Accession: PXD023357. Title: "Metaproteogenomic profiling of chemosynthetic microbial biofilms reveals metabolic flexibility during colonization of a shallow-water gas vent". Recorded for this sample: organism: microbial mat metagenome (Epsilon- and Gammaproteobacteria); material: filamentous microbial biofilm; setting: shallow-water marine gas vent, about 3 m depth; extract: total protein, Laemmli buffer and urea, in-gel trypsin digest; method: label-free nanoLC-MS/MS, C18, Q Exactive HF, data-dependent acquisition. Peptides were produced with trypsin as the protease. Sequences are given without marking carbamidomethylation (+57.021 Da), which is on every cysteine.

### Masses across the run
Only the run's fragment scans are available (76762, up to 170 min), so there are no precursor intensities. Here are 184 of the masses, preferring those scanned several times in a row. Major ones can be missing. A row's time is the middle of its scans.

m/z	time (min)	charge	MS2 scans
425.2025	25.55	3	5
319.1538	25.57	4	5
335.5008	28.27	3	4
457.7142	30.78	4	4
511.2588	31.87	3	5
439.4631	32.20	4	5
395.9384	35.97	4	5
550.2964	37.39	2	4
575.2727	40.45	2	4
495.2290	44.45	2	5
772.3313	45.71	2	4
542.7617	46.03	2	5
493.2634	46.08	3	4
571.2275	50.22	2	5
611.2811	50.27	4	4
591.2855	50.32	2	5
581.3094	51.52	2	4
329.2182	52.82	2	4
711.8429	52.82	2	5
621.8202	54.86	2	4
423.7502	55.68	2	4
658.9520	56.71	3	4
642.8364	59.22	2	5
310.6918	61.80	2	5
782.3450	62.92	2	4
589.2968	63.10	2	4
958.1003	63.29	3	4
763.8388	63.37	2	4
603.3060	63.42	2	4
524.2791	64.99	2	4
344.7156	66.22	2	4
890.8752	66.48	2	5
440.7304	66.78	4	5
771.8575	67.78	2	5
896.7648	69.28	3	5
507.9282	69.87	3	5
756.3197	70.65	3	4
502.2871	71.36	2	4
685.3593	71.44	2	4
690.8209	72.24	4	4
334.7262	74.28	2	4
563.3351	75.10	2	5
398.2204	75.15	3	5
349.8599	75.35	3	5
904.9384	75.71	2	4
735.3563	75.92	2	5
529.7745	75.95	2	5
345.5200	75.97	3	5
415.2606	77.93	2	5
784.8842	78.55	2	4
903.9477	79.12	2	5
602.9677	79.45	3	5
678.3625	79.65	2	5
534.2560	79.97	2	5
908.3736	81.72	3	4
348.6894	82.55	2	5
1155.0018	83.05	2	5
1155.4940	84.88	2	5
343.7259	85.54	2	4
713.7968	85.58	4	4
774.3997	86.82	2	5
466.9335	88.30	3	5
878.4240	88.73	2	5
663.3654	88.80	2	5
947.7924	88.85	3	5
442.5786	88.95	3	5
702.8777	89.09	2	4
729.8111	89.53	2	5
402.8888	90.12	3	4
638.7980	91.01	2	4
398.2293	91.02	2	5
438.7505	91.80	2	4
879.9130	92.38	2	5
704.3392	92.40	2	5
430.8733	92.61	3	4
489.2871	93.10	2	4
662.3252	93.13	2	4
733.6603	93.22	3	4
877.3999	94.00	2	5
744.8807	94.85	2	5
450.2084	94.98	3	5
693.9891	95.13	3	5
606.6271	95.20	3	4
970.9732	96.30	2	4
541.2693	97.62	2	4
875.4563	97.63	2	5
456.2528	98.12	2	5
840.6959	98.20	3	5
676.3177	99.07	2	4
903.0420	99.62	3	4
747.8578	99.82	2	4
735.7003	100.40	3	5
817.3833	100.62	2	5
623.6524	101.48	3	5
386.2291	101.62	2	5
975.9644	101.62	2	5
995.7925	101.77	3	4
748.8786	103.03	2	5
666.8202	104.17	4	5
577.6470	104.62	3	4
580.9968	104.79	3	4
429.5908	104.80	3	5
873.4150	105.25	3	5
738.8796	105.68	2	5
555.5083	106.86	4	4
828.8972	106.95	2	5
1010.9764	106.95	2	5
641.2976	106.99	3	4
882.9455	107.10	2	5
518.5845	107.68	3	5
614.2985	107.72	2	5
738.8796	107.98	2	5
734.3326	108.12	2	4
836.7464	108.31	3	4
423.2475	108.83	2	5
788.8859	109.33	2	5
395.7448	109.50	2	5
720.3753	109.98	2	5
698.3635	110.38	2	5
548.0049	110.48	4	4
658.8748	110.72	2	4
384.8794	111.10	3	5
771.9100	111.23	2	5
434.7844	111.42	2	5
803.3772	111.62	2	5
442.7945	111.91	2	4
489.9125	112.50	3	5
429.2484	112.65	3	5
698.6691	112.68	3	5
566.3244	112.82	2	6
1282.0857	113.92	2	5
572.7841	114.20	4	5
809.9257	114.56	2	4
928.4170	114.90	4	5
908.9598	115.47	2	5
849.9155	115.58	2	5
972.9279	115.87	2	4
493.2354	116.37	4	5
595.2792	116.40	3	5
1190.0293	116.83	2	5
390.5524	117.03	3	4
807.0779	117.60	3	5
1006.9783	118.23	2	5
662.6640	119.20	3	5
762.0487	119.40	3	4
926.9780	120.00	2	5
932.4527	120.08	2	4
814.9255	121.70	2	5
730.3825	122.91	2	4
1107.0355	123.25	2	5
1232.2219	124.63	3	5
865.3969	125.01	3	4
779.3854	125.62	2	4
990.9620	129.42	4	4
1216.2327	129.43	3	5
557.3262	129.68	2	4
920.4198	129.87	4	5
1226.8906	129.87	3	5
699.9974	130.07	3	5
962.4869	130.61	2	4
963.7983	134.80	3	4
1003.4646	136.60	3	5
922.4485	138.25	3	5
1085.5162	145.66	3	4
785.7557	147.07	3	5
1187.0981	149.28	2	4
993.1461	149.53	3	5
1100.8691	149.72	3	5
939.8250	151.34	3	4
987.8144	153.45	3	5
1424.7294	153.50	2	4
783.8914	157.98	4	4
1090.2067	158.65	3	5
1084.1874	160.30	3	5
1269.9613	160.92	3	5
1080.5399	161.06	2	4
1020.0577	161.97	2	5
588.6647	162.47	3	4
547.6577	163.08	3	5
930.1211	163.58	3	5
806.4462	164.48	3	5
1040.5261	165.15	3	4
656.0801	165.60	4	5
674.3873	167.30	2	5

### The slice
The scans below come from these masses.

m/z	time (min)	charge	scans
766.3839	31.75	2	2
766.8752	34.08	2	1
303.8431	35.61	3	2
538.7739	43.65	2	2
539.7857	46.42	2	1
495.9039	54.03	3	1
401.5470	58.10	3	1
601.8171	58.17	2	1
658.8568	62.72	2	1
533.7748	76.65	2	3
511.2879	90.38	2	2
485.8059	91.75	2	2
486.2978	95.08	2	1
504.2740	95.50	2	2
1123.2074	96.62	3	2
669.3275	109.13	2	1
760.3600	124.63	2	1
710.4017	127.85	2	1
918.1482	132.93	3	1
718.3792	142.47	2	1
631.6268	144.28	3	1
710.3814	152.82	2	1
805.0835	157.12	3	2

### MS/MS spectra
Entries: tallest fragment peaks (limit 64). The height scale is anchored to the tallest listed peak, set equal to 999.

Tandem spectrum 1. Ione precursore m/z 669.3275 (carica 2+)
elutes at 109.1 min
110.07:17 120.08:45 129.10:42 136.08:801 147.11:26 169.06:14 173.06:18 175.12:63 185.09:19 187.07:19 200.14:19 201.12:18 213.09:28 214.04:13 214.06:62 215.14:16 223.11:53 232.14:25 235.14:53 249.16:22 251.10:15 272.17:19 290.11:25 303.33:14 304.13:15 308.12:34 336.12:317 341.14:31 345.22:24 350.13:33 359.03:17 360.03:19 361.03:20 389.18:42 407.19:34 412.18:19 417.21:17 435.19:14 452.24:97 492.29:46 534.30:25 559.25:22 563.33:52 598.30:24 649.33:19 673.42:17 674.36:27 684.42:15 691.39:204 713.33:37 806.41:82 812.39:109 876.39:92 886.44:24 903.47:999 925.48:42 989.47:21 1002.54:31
Candidate: GDYVPDQAFLGR
Confidence: 99%
Peak labels: y1+ 175.12; y2+ 232.14; y3+ 345.22; y4+ 492.29; y5+ 563.33; y6+ 691.39; y7+ 806.41; y8+ 903.47; y8++ 452.24; y9+ 1002.54; b2+ 173.06; b3+ 336.12; b4+ 435.19; y6-NH3+ 674.36; y8-NH3+ 886.44; a3+ 308.12; a4+ 407.19; int(PD-CO) 185.09; int(PD) 213.09; int(PDQ) 341.14; int(PDQA) 412.18; int(PDQAF) 559.25; immonium F 120.08; immonium Y 136.08

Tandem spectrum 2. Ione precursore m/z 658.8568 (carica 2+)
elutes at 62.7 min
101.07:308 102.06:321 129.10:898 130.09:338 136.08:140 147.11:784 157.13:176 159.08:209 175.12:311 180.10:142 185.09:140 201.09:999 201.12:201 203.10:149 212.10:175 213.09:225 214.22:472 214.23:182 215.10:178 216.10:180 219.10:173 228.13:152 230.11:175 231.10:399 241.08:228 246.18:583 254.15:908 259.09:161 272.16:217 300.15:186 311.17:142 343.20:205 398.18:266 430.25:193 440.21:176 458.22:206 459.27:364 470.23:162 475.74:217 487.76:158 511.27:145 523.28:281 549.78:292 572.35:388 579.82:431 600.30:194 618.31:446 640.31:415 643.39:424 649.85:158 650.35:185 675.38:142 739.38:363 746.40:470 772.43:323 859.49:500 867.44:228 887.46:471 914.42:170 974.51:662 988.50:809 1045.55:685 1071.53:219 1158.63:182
Candidate: GTLADLKNEEVK
Confidence: 99%
Peak labels: y1+ 147.11; y2+ 246.18; y5+ 618.31; y6+ 746.40; y7+ 859.49; y7++ 430.25; y8+ 974.51; y8++ 487.76; y9+ 1045.55; y9++ 523.28; y10+ 1158.63; y10++ 579.82; b2+ 159.08; b3+ 272.16; b4+ 343.20; b5+ 458.22; b10+ 1071.53; y1-H2O+ 129.10; y1-NH3+ 130.09; y5-H2O+ 600.30; b3-H2O+ 254.15; b5-H2O+ 440.21; prec-H2O++ 649.85; int(EE-CO) 231.10; int(EE-H2O) 241.08; int(EE) 259.09; int(LAD) 300.15; immonium E 102.06; prec-H2O++ iso1 650.35
Probably mixed in: IM(ox)HLEVQTEEA [z=2] - y2+ 219.10; b3+ 398.18; b4+ 511.27; b5+ 640.31; b6+ 739.38; b7+ 867.44

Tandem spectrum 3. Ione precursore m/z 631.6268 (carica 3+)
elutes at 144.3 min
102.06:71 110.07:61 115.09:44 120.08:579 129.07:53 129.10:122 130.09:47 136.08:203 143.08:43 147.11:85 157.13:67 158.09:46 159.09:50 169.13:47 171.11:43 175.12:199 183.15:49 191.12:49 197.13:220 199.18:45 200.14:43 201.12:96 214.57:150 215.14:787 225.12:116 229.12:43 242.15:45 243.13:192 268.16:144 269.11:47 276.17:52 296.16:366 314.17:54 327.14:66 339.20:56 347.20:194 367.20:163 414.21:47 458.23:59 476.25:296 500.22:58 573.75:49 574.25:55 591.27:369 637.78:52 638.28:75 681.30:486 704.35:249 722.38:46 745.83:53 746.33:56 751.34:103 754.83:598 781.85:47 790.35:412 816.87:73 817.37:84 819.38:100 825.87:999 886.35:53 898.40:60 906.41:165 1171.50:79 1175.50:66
Candidate: unknown

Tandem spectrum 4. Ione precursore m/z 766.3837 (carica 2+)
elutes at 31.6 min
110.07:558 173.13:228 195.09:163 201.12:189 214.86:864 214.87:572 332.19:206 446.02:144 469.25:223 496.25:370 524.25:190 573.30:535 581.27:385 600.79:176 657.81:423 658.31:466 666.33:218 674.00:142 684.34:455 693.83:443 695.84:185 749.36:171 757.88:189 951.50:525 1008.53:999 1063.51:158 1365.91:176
Candidate: TVADHGPAVSGAHNAK
Confidence: 99%
Peak labels: y3+ 332.19; y4+ 469.25; y7+ 684.34; y10+ 951.50; y11+ 1008.53; y12++ 573.30; y14++ 666.33; b2+ 201.12; b5+ 524.25; b6+ 581.27; b8+ 749.36; b12+ 1063.51; b13++ 600.79; b14++ 657.81; y11-NH3++ 496.25; a2+ 173.13; int(HG) 195.09; immonium H 110.07; b14++ iso1 658.31

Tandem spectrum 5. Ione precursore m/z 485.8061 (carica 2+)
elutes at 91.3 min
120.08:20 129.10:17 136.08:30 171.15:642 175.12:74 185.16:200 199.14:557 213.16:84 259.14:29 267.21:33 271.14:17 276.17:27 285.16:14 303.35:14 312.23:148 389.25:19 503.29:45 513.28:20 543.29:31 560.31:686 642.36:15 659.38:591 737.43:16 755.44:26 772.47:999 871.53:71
Candidate: VVLVGNLTR
Confidence: 99%
Peak labels: y1+ 175.12; y2+ 276.17; y3+ 389.25; y4+ 503.29; y5+ 560.31; y6+ 659.38; y7+ 772.47; y8+ 871.53; b2+ 199.14; b3+ 312.23; y2-NH3+ 259.14; y5-NH3+ 543.29; y6-NH3+ 642.36; y7-NH3+ 755.44; a2+ 171.15; int(VL-CO) 185.16; int(VL) 213.16; int(VGN) 271.14; int(GNL) 285.16

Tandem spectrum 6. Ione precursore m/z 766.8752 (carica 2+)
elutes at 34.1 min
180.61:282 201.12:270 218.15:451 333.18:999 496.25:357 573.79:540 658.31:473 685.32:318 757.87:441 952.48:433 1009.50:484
Against scan 4, the neutral mass is about 0.98 Da heavier. Shared peaks include scan 4's b2+. Moved by the same mass, divided by the ion's charge: scan 4's b14++ to 658.31, y3+ to 333.18, y7+ to 685.32, y10+ to 952.48, y11+ to 1009.50.
Candidate: TVADHGPAVSGAHN(deam)AK
Confidence: 90%
Peak labels: y2+ 218.15; y3+ 333.18; y7+ 685.32; y10+ 952.48; y11+ 1009.50; y12++ 573.79; b2+ 201.12; b14++ 658.31; y11-H2O++ 496.25; prec-H2O++ 757.87

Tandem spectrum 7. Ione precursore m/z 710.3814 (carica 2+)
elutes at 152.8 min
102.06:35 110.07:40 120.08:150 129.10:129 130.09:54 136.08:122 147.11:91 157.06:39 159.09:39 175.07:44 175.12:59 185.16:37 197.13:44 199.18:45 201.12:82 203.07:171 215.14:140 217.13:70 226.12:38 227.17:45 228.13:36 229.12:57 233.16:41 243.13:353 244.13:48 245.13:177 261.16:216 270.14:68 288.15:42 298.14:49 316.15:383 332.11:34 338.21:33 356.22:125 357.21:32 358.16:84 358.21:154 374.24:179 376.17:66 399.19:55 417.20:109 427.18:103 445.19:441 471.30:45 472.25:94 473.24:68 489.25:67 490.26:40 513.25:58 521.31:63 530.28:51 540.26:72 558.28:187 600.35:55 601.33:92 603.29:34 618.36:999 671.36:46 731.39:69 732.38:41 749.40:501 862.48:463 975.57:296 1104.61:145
Candidate: SDLEILMPFLNK
Confidence: 99%
Peak labels: y1+ 147.11; y2+ 261.16; y3+ 374.24; y4+ 521.31; y5+ 618.36; y6+ 749.40; y7+ 862.48; y8+ 975.57; y9+ 1104.61; b2+ 203.07; b3+ 316.15; b4+ 445.19; b5+ 558.28; b6+ 671.36; y1-H2O+ 129.10; y1-NH3+ 130.09; y2-NH3+ 244.13; y3-NH3+ 357.21; y5-NH3+ 601.33; y6-NH3+ 732.38; y10-H2O++ 600.35; b3-H2O+ 298.14; b4-H2O+ 427.18; b5-H2O+ 540.26; a2+ 175.07; a3+ 288.15; a4+ 417.20; a5+ 530.28; int(IL-CO) 199.18; int(DL-CO) 201.12; int(LE-CO) 215.14; int(PF-CO) 217.13; int(IL) 227.17; int(LN) 228.13; int(DL) 229.12; int(LE) 243.13; int(PF) 245.13; int(LEI-H2O) 338.21; int(LEI) 356.22; int(DLE) 358.16; int(ILM) 358.21; int(MPF) 376.17; int(PFLN) 472.25; int(LMPF) 489.25; immonium E 102.06; immonium F 120.08

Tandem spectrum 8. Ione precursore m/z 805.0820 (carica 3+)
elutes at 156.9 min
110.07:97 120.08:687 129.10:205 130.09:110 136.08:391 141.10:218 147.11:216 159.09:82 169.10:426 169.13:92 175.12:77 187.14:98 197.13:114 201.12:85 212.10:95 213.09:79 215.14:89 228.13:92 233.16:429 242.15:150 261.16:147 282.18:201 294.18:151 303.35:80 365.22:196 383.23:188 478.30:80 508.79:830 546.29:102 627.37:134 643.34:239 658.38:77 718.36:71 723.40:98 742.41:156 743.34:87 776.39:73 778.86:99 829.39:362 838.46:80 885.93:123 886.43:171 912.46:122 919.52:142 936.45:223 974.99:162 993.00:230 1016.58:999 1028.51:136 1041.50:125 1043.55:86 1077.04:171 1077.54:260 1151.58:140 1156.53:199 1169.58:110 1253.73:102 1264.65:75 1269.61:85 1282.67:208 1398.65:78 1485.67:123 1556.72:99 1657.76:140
Candidate: FLPALTITASEIDEGFERFEK
Confidence: 99%
Peak labels: y1+ 147.11; y7+ 912.46; y8+ 1041.50; y9+ 1156.53; y10+ 1269.61; y11+ 1398.65; y12+ 1485.67; y12++ 743.34; y13+ 1556.72; y13++ 778.86; y14+ 1657.76; y14++ 829.39; y15++ 885.93; y16++ 936.45; y17++ 993.00; y18++ 1028.51; y19++ 1077.04; y19+++ 718.36; b2+ 261.16; y1-H2O+ 129.10; y1-NH3+ 130.09; a2+ 233.16; int(LPA) 282.18; int(PALT) 383.23; immonium F 120.08; y15++ iso1 886.43; y19++ iso1 1077.54

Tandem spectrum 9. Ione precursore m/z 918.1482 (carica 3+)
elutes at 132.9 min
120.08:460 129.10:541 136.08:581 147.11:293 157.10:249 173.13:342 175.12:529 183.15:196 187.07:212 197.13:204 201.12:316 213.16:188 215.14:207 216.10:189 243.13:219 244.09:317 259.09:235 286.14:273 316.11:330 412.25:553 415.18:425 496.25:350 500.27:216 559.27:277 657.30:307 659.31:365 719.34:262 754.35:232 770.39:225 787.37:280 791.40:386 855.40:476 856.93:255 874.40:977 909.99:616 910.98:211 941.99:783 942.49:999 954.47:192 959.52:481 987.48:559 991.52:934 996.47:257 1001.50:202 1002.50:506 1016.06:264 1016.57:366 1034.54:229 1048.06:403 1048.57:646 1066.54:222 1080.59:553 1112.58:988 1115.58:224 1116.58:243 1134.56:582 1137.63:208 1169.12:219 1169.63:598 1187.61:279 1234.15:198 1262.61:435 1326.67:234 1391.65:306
Candidate: VGEEIEIVGIRPTTTTTVTGVEM(ox)FR selected as M+1
Confidence: 99%
Peak labels: y1+ 175.12; y6+ 754.35; y7+ 855.40; y8+ 954.47; y15++ 856.93; y17++ 941.99; y18++ 991.52; y19++ 1048.06; y20++ 1112.58; y21++ 1169.12; y24++ 1326.67; b2+ 157.10; b3+ 286.14; b4+ 415.18; b6+ 657.30; b7+ 770.39; y7-CH4SO+ 791.40; y17-CH4SO++ 909.99; y18-CH4SO++ 959.52; y19-CH4SO++ 1016.06; y20-CH4SO++ 1080.59; a2+ 129.10; int(GEE) 316.11; immonium F 120.08; y17++ iso1 942.49; y19++ iso1 1048.57; y21++ iso1 1169.63

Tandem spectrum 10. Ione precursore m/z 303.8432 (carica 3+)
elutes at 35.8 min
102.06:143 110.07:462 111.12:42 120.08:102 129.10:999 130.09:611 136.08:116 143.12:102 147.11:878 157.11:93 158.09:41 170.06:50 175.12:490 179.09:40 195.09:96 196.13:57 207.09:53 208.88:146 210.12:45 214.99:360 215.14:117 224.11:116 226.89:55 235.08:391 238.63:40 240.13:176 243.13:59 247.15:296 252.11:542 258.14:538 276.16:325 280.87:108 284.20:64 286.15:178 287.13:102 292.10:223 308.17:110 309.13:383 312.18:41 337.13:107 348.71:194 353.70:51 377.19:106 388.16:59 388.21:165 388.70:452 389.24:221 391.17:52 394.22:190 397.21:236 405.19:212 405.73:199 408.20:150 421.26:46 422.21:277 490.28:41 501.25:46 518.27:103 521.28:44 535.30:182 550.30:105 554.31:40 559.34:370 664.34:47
Candidate: VNHGIIEK
Confidence: 99%
Peak labels: y1+ 147.11; y2+ 276.16; y3+ 389.24; y5+ 559.34; y6++ 348.71; y7++ 405.73; b4+ 408.20; b5+ 521.28; y1-H2O+ 129.10; y1-NH3+ 130.09; y2-H2O+ 258.14; y7-NH3++ 397.21; b4-NH3+ 391.17; int(GII) 284.20; int(HGI) 308.17; int(NHG) 309.13; int(HGII) 421.26; int(NHGI) 422.21; immonium E 102.06; immonium H 110.07

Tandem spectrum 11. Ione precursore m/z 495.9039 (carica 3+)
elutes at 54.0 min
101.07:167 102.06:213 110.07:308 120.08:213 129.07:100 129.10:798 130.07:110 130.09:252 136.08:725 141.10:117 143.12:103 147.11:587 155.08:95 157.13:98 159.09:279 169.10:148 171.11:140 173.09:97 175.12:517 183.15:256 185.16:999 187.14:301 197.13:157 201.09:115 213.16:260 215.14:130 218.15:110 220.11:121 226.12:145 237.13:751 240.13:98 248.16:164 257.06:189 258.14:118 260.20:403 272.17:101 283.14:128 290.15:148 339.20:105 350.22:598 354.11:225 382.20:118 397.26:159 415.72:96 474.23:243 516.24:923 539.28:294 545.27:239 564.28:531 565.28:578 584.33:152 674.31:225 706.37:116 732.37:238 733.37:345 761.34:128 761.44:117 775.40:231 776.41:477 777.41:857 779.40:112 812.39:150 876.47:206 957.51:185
Candidate: SRTEAESWYQTK
Confidence: 95%
Peak labels: y1+ 147.11; y2+ 248.16; y4+ 539.28; y6+ 812.39; b4+ 474.23; b5+ 545.27; b6+ 674.31; b7+ 761.34; y1-H2O+ 129.10; y1-NH3+ 130.09; immonium Q 101.07; immonium E 102.06; immonium Y 136.08; immonium W 159.09

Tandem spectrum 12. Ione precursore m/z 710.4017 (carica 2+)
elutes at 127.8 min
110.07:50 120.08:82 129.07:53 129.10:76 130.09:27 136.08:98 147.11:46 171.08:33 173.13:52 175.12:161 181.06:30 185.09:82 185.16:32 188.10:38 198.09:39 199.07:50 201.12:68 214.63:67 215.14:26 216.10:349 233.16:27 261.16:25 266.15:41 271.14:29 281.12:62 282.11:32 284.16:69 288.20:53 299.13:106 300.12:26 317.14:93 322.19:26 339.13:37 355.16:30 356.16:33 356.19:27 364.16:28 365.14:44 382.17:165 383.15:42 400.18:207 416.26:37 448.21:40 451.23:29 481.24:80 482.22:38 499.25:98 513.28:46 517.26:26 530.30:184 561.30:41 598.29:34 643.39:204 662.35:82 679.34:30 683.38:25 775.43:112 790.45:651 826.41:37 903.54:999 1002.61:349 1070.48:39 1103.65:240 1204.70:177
Candidate: TNTTVIFINQLR
Confidence: 55%
Other contenders: TNTTVIFINQIR 45%
Peak labels (first sequence): y1+ 175.12; y2+ 288.20; y3+ 416.26; y4+ 530.30; y5+ 643.39; y6+ 790.45; y7+ 903.54; y8+ 1002.61; y9+ 1103.65; y10+ 1204.70; b2+ 216.10; b3+ 317.14; b5+ 517.26; y4-NH3+ 513.28; b2-H2O+ 198.09; b2-NH3+ 199.07; b3-H2O+ 299.13; b3-NH3+ 300.12; b4-H2O+ 400.18; b5-H2O+ 499.25; a2+ 188.10; int(TV-CO) 173.13; int(TV) 201.12; int(IF-CO) 233.16; int(IF) 261.16; int(INQ) 356.19; immonium F 120.08

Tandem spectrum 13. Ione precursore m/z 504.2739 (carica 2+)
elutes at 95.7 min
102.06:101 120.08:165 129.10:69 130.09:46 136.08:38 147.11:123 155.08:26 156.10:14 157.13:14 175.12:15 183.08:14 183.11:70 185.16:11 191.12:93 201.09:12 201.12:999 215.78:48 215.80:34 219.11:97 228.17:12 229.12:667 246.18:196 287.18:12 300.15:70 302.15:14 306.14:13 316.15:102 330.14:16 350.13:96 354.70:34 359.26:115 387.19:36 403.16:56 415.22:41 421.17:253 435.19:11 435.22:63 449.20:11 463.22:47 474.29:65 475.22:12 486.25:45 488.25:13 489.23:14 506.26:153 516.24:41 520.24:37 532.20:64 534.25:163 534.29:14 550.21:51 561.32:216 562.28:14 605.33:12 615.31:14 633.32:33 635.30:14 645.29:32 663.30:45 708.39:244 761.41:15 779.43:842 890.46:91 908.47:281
Candidate: VEAFSDIVK
Confidence: 99%
Peak labels: y1+ 147.11; y2+ 246.18; y3+ 359.26; y4+ 474.29; y5+ 561.32; y6+ 708.39; y6++ 354.70; y7+ 779.43; y8+ 908.47; b2+ 229.12; b3+ 300.15; b5+ 534.25; y1-H2O+ 129.10; y1-NH3+ 130.09; y2-H2O+ 228.17; y7-H2O+ 761.41; y8-H2O+ 890.46; b5-H2O+ 516.24; a2+ 201.12; a5+ 506.26; int(EA-H2O) 183.08; int(AF-CO) 191.12; int(EA) 201.09; int(AF) 219.11; int(AFS) 306.14; int(SDI) 316.15; int(FSD) 350.13; int(SDIV) 415.22; int(AFSD) 421.17; int(EAFS) 435.19; int(FSDI) 463.22; immonium E 102.06; immonium F 120.08

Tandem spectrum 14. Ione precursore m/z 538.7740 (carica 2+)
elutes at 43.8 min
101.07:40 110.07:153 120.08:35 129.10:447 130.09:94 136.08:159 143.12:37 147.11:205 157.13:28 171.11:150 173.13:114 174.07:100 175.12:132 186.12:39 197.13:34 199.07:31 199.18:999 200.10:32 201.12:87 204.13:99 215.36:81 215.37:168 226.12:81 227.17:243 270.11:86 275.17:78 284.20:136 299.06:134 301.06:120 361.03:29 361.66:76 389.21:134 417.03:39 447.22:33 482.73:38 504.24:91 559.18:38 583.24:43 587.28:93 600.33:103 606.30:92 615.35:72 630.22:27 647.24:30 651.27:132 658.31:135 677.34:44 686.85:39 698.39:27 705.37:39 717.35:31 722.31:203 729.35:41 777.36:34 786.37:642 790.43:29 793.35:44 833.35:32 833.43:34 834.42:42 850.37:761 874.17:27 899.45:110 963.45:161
Candidate: ILGASMDNAGK
Confidence: 99%
Peak labels: y1+ 147.11; y2+ 204.13; y3+ 275.17; y4+ 389.21; y5+ 504.24; y7+ 722.31; y7++ 361.66; y8+ 793.35; y9+ 850.37; y10+ 963.45; b2+ 227.17; b3+ 284.20; y1-H2O+ 129.10; y1-NH3+ 130.09; y2-H2O+ 186.12; y9-NH3+ 833.35; a2+ 199.18; int(LG-CO) 143.12; int(LG) 171.11

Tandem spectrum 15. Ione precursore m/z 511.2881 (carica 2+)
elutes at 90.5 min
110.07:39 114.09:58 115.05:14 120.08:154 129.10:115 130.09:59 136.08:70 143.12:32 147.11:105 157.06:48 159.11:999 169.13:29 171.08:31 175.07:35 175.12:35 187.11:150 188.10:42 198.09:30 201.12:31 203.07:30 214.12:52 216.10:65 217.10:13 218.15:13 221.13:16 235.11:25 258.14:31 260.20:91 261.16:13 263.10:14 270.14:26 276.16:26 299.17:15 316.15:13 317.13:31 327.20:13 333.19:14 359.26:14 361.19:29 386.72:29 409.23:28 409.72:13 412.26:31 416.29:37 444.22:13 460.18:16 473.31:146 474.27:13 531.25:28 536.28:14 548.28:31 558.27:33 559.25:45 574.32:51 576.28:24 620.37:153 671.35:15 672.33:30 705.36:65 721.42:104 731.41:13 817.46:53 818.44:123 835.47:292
Candidate: SVNTFGGVLK
Confidence: 99%
Peak labels: y1+ 147.11; y2+ 260.20; y3+ 359.26; y4+ 416.29; y5+ 473.31; y6+ 620.37; y7+ 721.42; y8+ 835.47; b2+ 187.11; y1-H2O+ 129.10; y1-NH3+ 130.09; y8-H2O+ 817.46; y8-NH3+ 818.44; y8-H2O++ 409.23; y8-NH3++ 409.72; b5-H2O+ 531.25; a2+ 159.11; int(GG) 115.05; int(NT-CO) 188.10; int(NT-H2O) 198.09; int(VN) 214.12; int(NT) 216.10; int(GGVL) 327.20; int(FGGV) 361.19; immonium F 120.08

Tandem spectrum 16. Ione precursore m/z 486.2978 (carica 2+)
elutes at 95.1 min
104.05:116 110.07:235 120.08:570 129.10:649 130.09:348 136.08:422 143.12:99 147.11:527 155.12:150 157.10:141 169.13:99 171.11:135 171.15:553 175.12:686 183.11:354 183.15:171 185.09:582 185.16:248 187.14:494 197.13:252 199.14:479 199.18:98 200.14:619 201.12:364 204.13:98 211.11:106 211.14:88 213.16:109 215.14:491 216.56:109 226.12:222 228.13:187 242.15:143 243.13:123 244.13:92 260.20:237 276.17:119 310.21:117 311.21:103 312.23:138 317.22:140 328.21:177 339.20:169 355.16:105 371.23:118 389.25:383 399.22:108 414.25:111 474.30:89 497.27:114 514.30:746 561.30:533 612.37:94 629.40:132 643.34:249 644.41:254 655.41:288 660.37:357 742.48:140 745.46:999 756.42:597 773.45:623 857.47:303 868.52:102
Compared with scan 5, the neutral mass is about 0.98 Da heavier. Shared peaks include that scan's b2+, b3+, y1+, y2+ and y3+. Moved by the same mass: that scan's y5+ to 561.30, y6+ to 660.37, y7+ to 773.45.
Candidate: VVLVGN(deam)LTR
Confidence: 98%
Peak labels: y1+ 175.12; y2+ 276.17; y3+ 389.25; y5+ 561.30; y6+ 660.37; y7+ 773.45; b2+ 199.14; b3+ 312.23; y4-NH3++ 244.13; y6-NH3+ 643.34; y7-NH3+ 756.42; a2+ 171.15

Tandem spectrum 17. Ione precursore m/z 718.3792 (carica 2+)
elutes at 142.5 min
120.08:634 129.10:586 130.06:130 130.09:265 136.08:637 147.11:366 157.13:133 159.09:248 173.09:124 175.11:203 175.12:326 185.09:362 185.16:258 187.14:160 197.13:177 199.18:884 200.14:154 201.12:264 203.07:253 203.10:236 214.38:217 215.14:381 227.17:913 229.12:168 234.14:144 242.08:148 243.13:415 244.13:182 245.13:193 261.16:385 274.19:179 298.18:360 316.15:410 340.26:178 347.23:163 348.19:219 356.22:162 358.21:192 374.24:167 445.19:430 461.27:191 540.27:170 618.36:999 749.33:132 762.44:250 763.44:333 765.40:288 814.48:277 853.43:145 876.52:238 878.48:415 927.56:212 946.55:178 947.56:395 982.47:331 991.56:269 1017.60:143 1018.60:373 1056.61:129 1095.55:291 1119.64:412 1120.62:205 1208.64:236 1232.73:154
Compared with scan 7, the neutral mass is about 16.00 Da heavier. The peaks in common include that scan's b2+, b3+, b4+, y1+, y2+, y3+ and y5+. Shifted by that mass: that scan's y6+ to 765.40, y7+ to 878.48, y8+ to 991.56.
Candidate: SDLEILM(ox)PFLNK
Confidence: 99%
Peak labels: y1+ 147.11; y2+ 261.16; y3+ 374.24; y5+ 618.36; y6+ 765.40; y7+ 878.48; y8+ 991.56; b2+ 203.07; b3+ 316.15; b4+ 445.19; y1-H2O+ 129.10; y1-NH3+ 130.09; y2-NH3+ 244.13; y7-CH4SO+ 814.48; y8-CH4SO+ 927.56; y9-CH4SO+ 1056.61; b5-H2O+ 540.27; int(LEI) 356.22; int(PFL) 358.21; immonium F 120.08

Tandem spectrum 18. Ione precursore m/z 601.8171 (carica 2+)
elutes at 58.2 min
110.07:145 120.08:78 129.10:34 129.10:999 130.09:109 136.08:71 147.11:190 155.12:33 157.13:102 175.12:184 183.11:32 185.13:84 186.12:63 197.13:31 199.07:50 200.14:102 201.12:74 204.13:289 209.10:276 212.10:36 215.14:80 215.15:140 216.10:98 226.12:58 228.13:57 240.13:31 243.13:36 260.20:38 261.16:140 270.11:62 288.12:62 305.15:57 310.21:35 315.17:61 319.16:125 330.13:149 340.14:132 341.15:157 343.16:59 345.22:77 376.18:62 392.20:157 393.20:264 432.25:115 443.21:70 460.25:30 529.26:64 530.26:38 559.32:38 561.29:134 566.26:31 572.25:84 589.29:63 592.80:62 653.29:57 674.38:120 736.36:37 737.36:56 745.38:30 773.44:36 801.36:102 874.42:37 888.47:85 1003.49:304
Candidate: AKDDVIEIDGK
Confidence: 99%
Peak labels: y1+ 147.11; y2+ 204.13; y3+ 319.16; y4+ 432.25; y5+ 561.29; y6+ 674.38; y7+ 773.44; y8+ 888.47; y9+ 1003.49; b2+ 200.14; b3+ 315.17; b5+ 529.26; y1-H2O+ 129.10; y1-NH3+ 130.09; y2-H2O+ 186.12; b2-NH3+ 183.11; int(DDV) 330.13; int(DDVI) 443.21

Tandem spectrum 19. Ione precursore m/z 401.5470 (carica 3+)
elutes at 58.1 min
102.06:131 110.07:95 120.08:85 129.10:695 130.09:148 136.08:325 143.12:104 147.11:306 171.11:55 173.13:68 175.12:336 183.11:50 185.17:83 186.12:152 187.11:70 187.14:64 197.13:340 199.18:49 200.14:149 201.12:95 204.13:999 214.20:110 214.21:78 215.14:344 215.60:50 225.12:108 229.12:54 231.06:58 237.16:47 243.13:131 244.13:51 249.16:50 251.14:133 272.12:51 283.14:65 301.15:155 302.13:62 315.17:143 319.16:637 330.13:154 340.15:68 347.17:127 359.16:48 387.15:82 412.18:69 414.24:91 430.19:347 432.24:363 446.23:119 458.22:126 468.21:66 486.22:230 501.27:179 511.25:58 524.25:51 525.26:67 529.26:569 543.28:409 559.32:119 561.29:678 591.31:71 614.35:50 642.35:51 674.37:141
The same neutral mass as scan 18, in a different charge state and at about the same time. Recurring here: that scan's b3+, b5+, y1+, y2+, y3+, y4+, y5+ and y6+.
Candidate: AKDDVIEIDGK
Confidence: 99%
Peak labels: y1+ 147.11; y2+ 204.13; y3+ 319.16; y4+ 432.24; y5+ 561.29; y6+ 674.37; b2+ 200.14; b3+ 315.17; b4+ 430.19; b4++ 215.60; b5+ 529.26; b6+ 642.35; y1-H2O+ 129.10; y1-NH3+ 130.09; y2-H2O+ 186.12; y2-NH3+ 187.11; y3-H2O+ 301.15; y3-NH3+ 302.13; y4-H2O+ 414.24; y5-H2O+ 543.28; b2-NH3+ 183.11; b4-H2O+ 412.18; b5-H2O+ 511.25; a5+ 501.27; a6+ 614.35; int(ID-CO) 201.12; int(IE-CO) 215.14; int(IE-H2O) 225.12; int(ID) 229.12; int(DD) 231.06; int(IE) 243.13; int(KD) 244.13; int(DDV) 330.13; int(KDD) 359.16; int(KDDV) 458.22; immonium E 102.06

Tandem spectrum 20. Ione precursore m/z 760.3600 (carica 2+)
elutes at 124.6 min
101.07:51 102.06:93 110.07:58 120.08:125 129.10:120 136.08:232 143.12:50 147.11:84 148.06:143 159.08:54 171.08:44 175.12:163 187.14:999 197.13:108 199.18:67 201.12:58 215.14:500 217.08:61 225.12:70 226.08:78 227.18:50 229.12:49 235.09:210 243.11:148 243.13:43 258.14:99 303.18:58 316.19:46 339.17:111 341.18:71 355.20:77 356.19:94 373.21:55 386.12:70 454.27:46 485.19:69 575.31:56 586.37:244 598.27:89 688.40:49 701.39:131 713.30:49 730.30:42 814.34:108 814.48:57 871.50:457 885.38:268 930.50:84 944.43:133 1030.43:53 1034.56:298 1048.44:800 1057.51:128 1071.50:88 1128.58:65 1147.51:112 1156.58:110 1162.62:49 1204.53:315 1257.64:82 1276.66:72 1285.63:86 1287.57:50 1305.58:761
Candidate: TITGVYATDIVESE with a sodium ion in place of a proton (+21.982 Da) (unlocalised)
Confidence: 90%
Peak labels: y1+ 148.06; y2+ 235.09; y3+ 386.12; y4+ 485.19; y5+ 598.27; y6+ 713.30; y7+ 814.34; y8+ 885.38; y9+ 1048.44; y10+ 1147.51; y11+ 1204.53; y12+ 1305.58; b2+ 215.14; b3+ 316.19; b4+ 373.21; b12+ 1285.63; y2-H2O+ 217.08; y9-H2O+ 1030.43; y12-H2O+ 1287.57; b2-H2O+ 197.13; b4-H2O+ 355.20; b5-H2O+ 454.27; a2+ 187.14; a12+ 1257.64; int(TG) 159.08; int(DI-CO) 201.12; int(DI) 229.12; int(TGV) 258.14; immonium E 102.06; immonium Y 136.08

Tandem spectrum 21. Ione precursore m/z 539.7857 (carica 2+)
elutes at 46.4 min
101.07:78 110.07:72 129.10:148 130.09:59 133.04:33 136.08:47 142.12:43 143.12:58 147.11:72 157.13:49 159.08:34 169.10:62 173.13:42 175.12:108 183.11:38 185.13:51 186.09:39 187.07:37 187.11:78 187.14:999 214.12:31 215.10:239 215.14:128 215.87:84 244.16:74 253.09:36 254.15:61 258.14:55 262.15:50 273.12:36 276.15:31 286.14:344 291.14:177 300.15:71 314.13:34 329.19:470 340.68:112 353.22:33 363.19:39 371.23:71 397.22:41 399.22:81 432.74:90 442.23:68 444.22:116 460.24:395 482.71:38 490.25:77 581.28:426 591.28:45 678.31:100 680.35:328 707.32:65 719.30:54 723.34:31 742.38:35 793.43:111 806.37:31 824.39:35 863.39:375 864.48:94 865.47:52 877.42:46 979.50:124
Candidate: VDALVHDGPR
Confidence: 99%
Peak labels: y1+ 175.12; y3+ 329.19; y4+ 444.22; y5+ 581.28; y5++ 291.14; y6+ 680.35; y6++ 340.68; y7+ 793.43; y7++ 397.22; y8++ 432.74; y9+ 979.50; y9++ 490.25; b2+ 215.10; b3+ 286.14; b4+ 399.22; a2+ 187.11; a3+ 258.14; a4+ 371.23; int(AL-CO) 157.13; int(DA-CO) 159.08; int(AL) 185.13; int(DA) 187.07; int(HD) 253.09; int(DAL) 300.15; immonium H 110.07

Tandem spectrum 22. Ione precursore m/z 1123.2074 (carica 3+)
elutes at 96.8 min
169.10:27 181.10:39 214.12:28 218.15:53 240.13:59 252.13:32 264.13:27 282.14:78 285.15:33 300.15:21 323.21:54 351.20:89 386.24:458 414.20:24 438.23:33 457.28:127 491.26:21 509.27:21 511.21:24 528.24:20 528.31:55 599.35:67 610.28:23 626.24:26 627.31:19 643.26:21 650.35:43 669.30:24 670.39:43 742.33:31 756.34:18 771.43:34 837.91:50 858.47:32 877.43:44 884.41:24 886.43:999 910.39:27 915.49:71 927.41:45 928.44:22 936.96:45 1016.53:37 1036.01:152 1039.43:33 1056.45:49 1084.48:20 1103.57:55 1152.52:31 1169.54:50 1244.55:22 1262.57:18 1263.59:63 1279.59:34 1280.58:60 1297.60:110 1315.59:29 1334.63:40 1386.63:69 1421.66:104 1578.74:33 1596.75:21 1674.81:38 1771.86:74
Candidate: unidentified

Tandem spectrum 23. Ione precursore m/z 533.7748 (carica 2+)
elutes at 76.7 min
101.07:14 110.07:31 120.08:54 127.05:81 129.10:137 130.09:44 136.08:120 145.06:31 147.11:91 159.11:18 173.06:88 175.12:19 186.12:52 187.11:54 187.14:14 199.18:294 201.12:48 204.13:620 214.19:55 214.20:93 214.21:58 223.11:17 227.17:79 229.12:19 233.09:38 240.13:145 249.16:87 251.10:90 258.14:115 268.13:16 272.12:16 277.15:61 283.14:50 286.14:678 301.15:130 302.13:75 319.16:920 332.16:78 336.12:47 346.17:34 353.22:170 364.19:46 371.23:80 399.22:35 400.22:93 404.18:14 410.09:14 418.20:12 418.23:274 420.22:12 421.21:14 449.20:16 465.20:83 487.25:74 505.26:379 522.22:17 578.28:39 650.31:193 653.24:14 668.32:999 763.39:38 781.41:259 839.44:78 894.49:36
Candidate: GDLIYSVN(deam)GK
Confidence: 99%
Peak labels: y1+ 147.11; y2+ 204.13; y3+ 319.16; y4+ 418.23; y5+ 505.26; y6+ 668.32; y7+ 781.41; y8+ 894.49; b2+ 173.06; b3+ 286.14; b4+ 399.22; y1-H2O+ 129.10; y1-NH3+ 130.09; y2-H2O+ 186.12; y2-NH3+ 187.11; y3-H2O+ 301.15; y3-NH3+ 302.13; y4-H2O+ 400.22; y5-H2O+ 487.25; y6-H2O+ 650.31; y7-H2O+ 763.39; b3-H2O+ 268.13; a2+ 145.06; a3+ 258.14; a4+ 371.23; int(LI-CO) 199.18; int(DL-CO) 201.12; int(YS-CO) 223.11; int(LI) 227.17; int(DL) 229.12; int(YS-H2O) 233.09; int(IY-CO) 249.16; int(YS) 251.10; int(VN(deam)G) 272.12; int(IY) 277.15; int(IYS-H2O) 346.17; int(IYS) 364.19; int(YSVN(deam)) 465.20; immonium Y 136.08

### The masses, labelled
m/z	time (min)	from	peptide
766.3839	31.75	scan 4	TVADHGPAVSGAHNAK
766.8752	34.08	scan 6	TVADHGPAVSGAHN(deam)AK
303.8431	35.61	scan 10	VNHGIIEK
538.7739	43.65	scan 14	ILGASMDNAGK
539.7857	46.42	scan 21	VDALVHDGPR
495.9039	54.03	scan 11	SRTEAESWYQTK
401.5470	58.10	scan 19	AKDDVIEIDGK
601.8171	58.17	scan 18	AKDDVIEIDGK
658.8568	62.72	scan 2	GTLADLKNEEVK
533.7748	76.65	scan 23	GDLIYSVN(deam)GK
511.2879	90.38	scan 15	SVNTFGGVLK
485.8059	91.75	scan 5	VVLVGNLTR
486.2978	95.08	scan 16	VVLVGN(deam)LTR
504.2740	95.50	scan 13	VEAFSDIVK
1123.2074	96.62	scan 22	unassigned
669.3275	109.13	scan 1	GDYVPDQAFLGR
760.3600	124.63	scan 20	TITGVYATDIVESE + a sodium ion in place of a proton (+21.982 Da) (site open)
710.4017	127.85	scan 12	TNTTVIFINQLR (I or L uncertain)
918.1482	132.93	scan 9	VGEEIEIVGIRPTTTTTVTGVEM(ox)FR selected as M+1
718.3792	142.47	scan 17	SDLEILM(ox)PFLNK
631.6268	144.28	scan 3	unassigned
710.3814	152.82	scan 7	SDLEILMPFLNK
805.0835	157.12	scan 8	FLPALTITASEIDEGFERFEK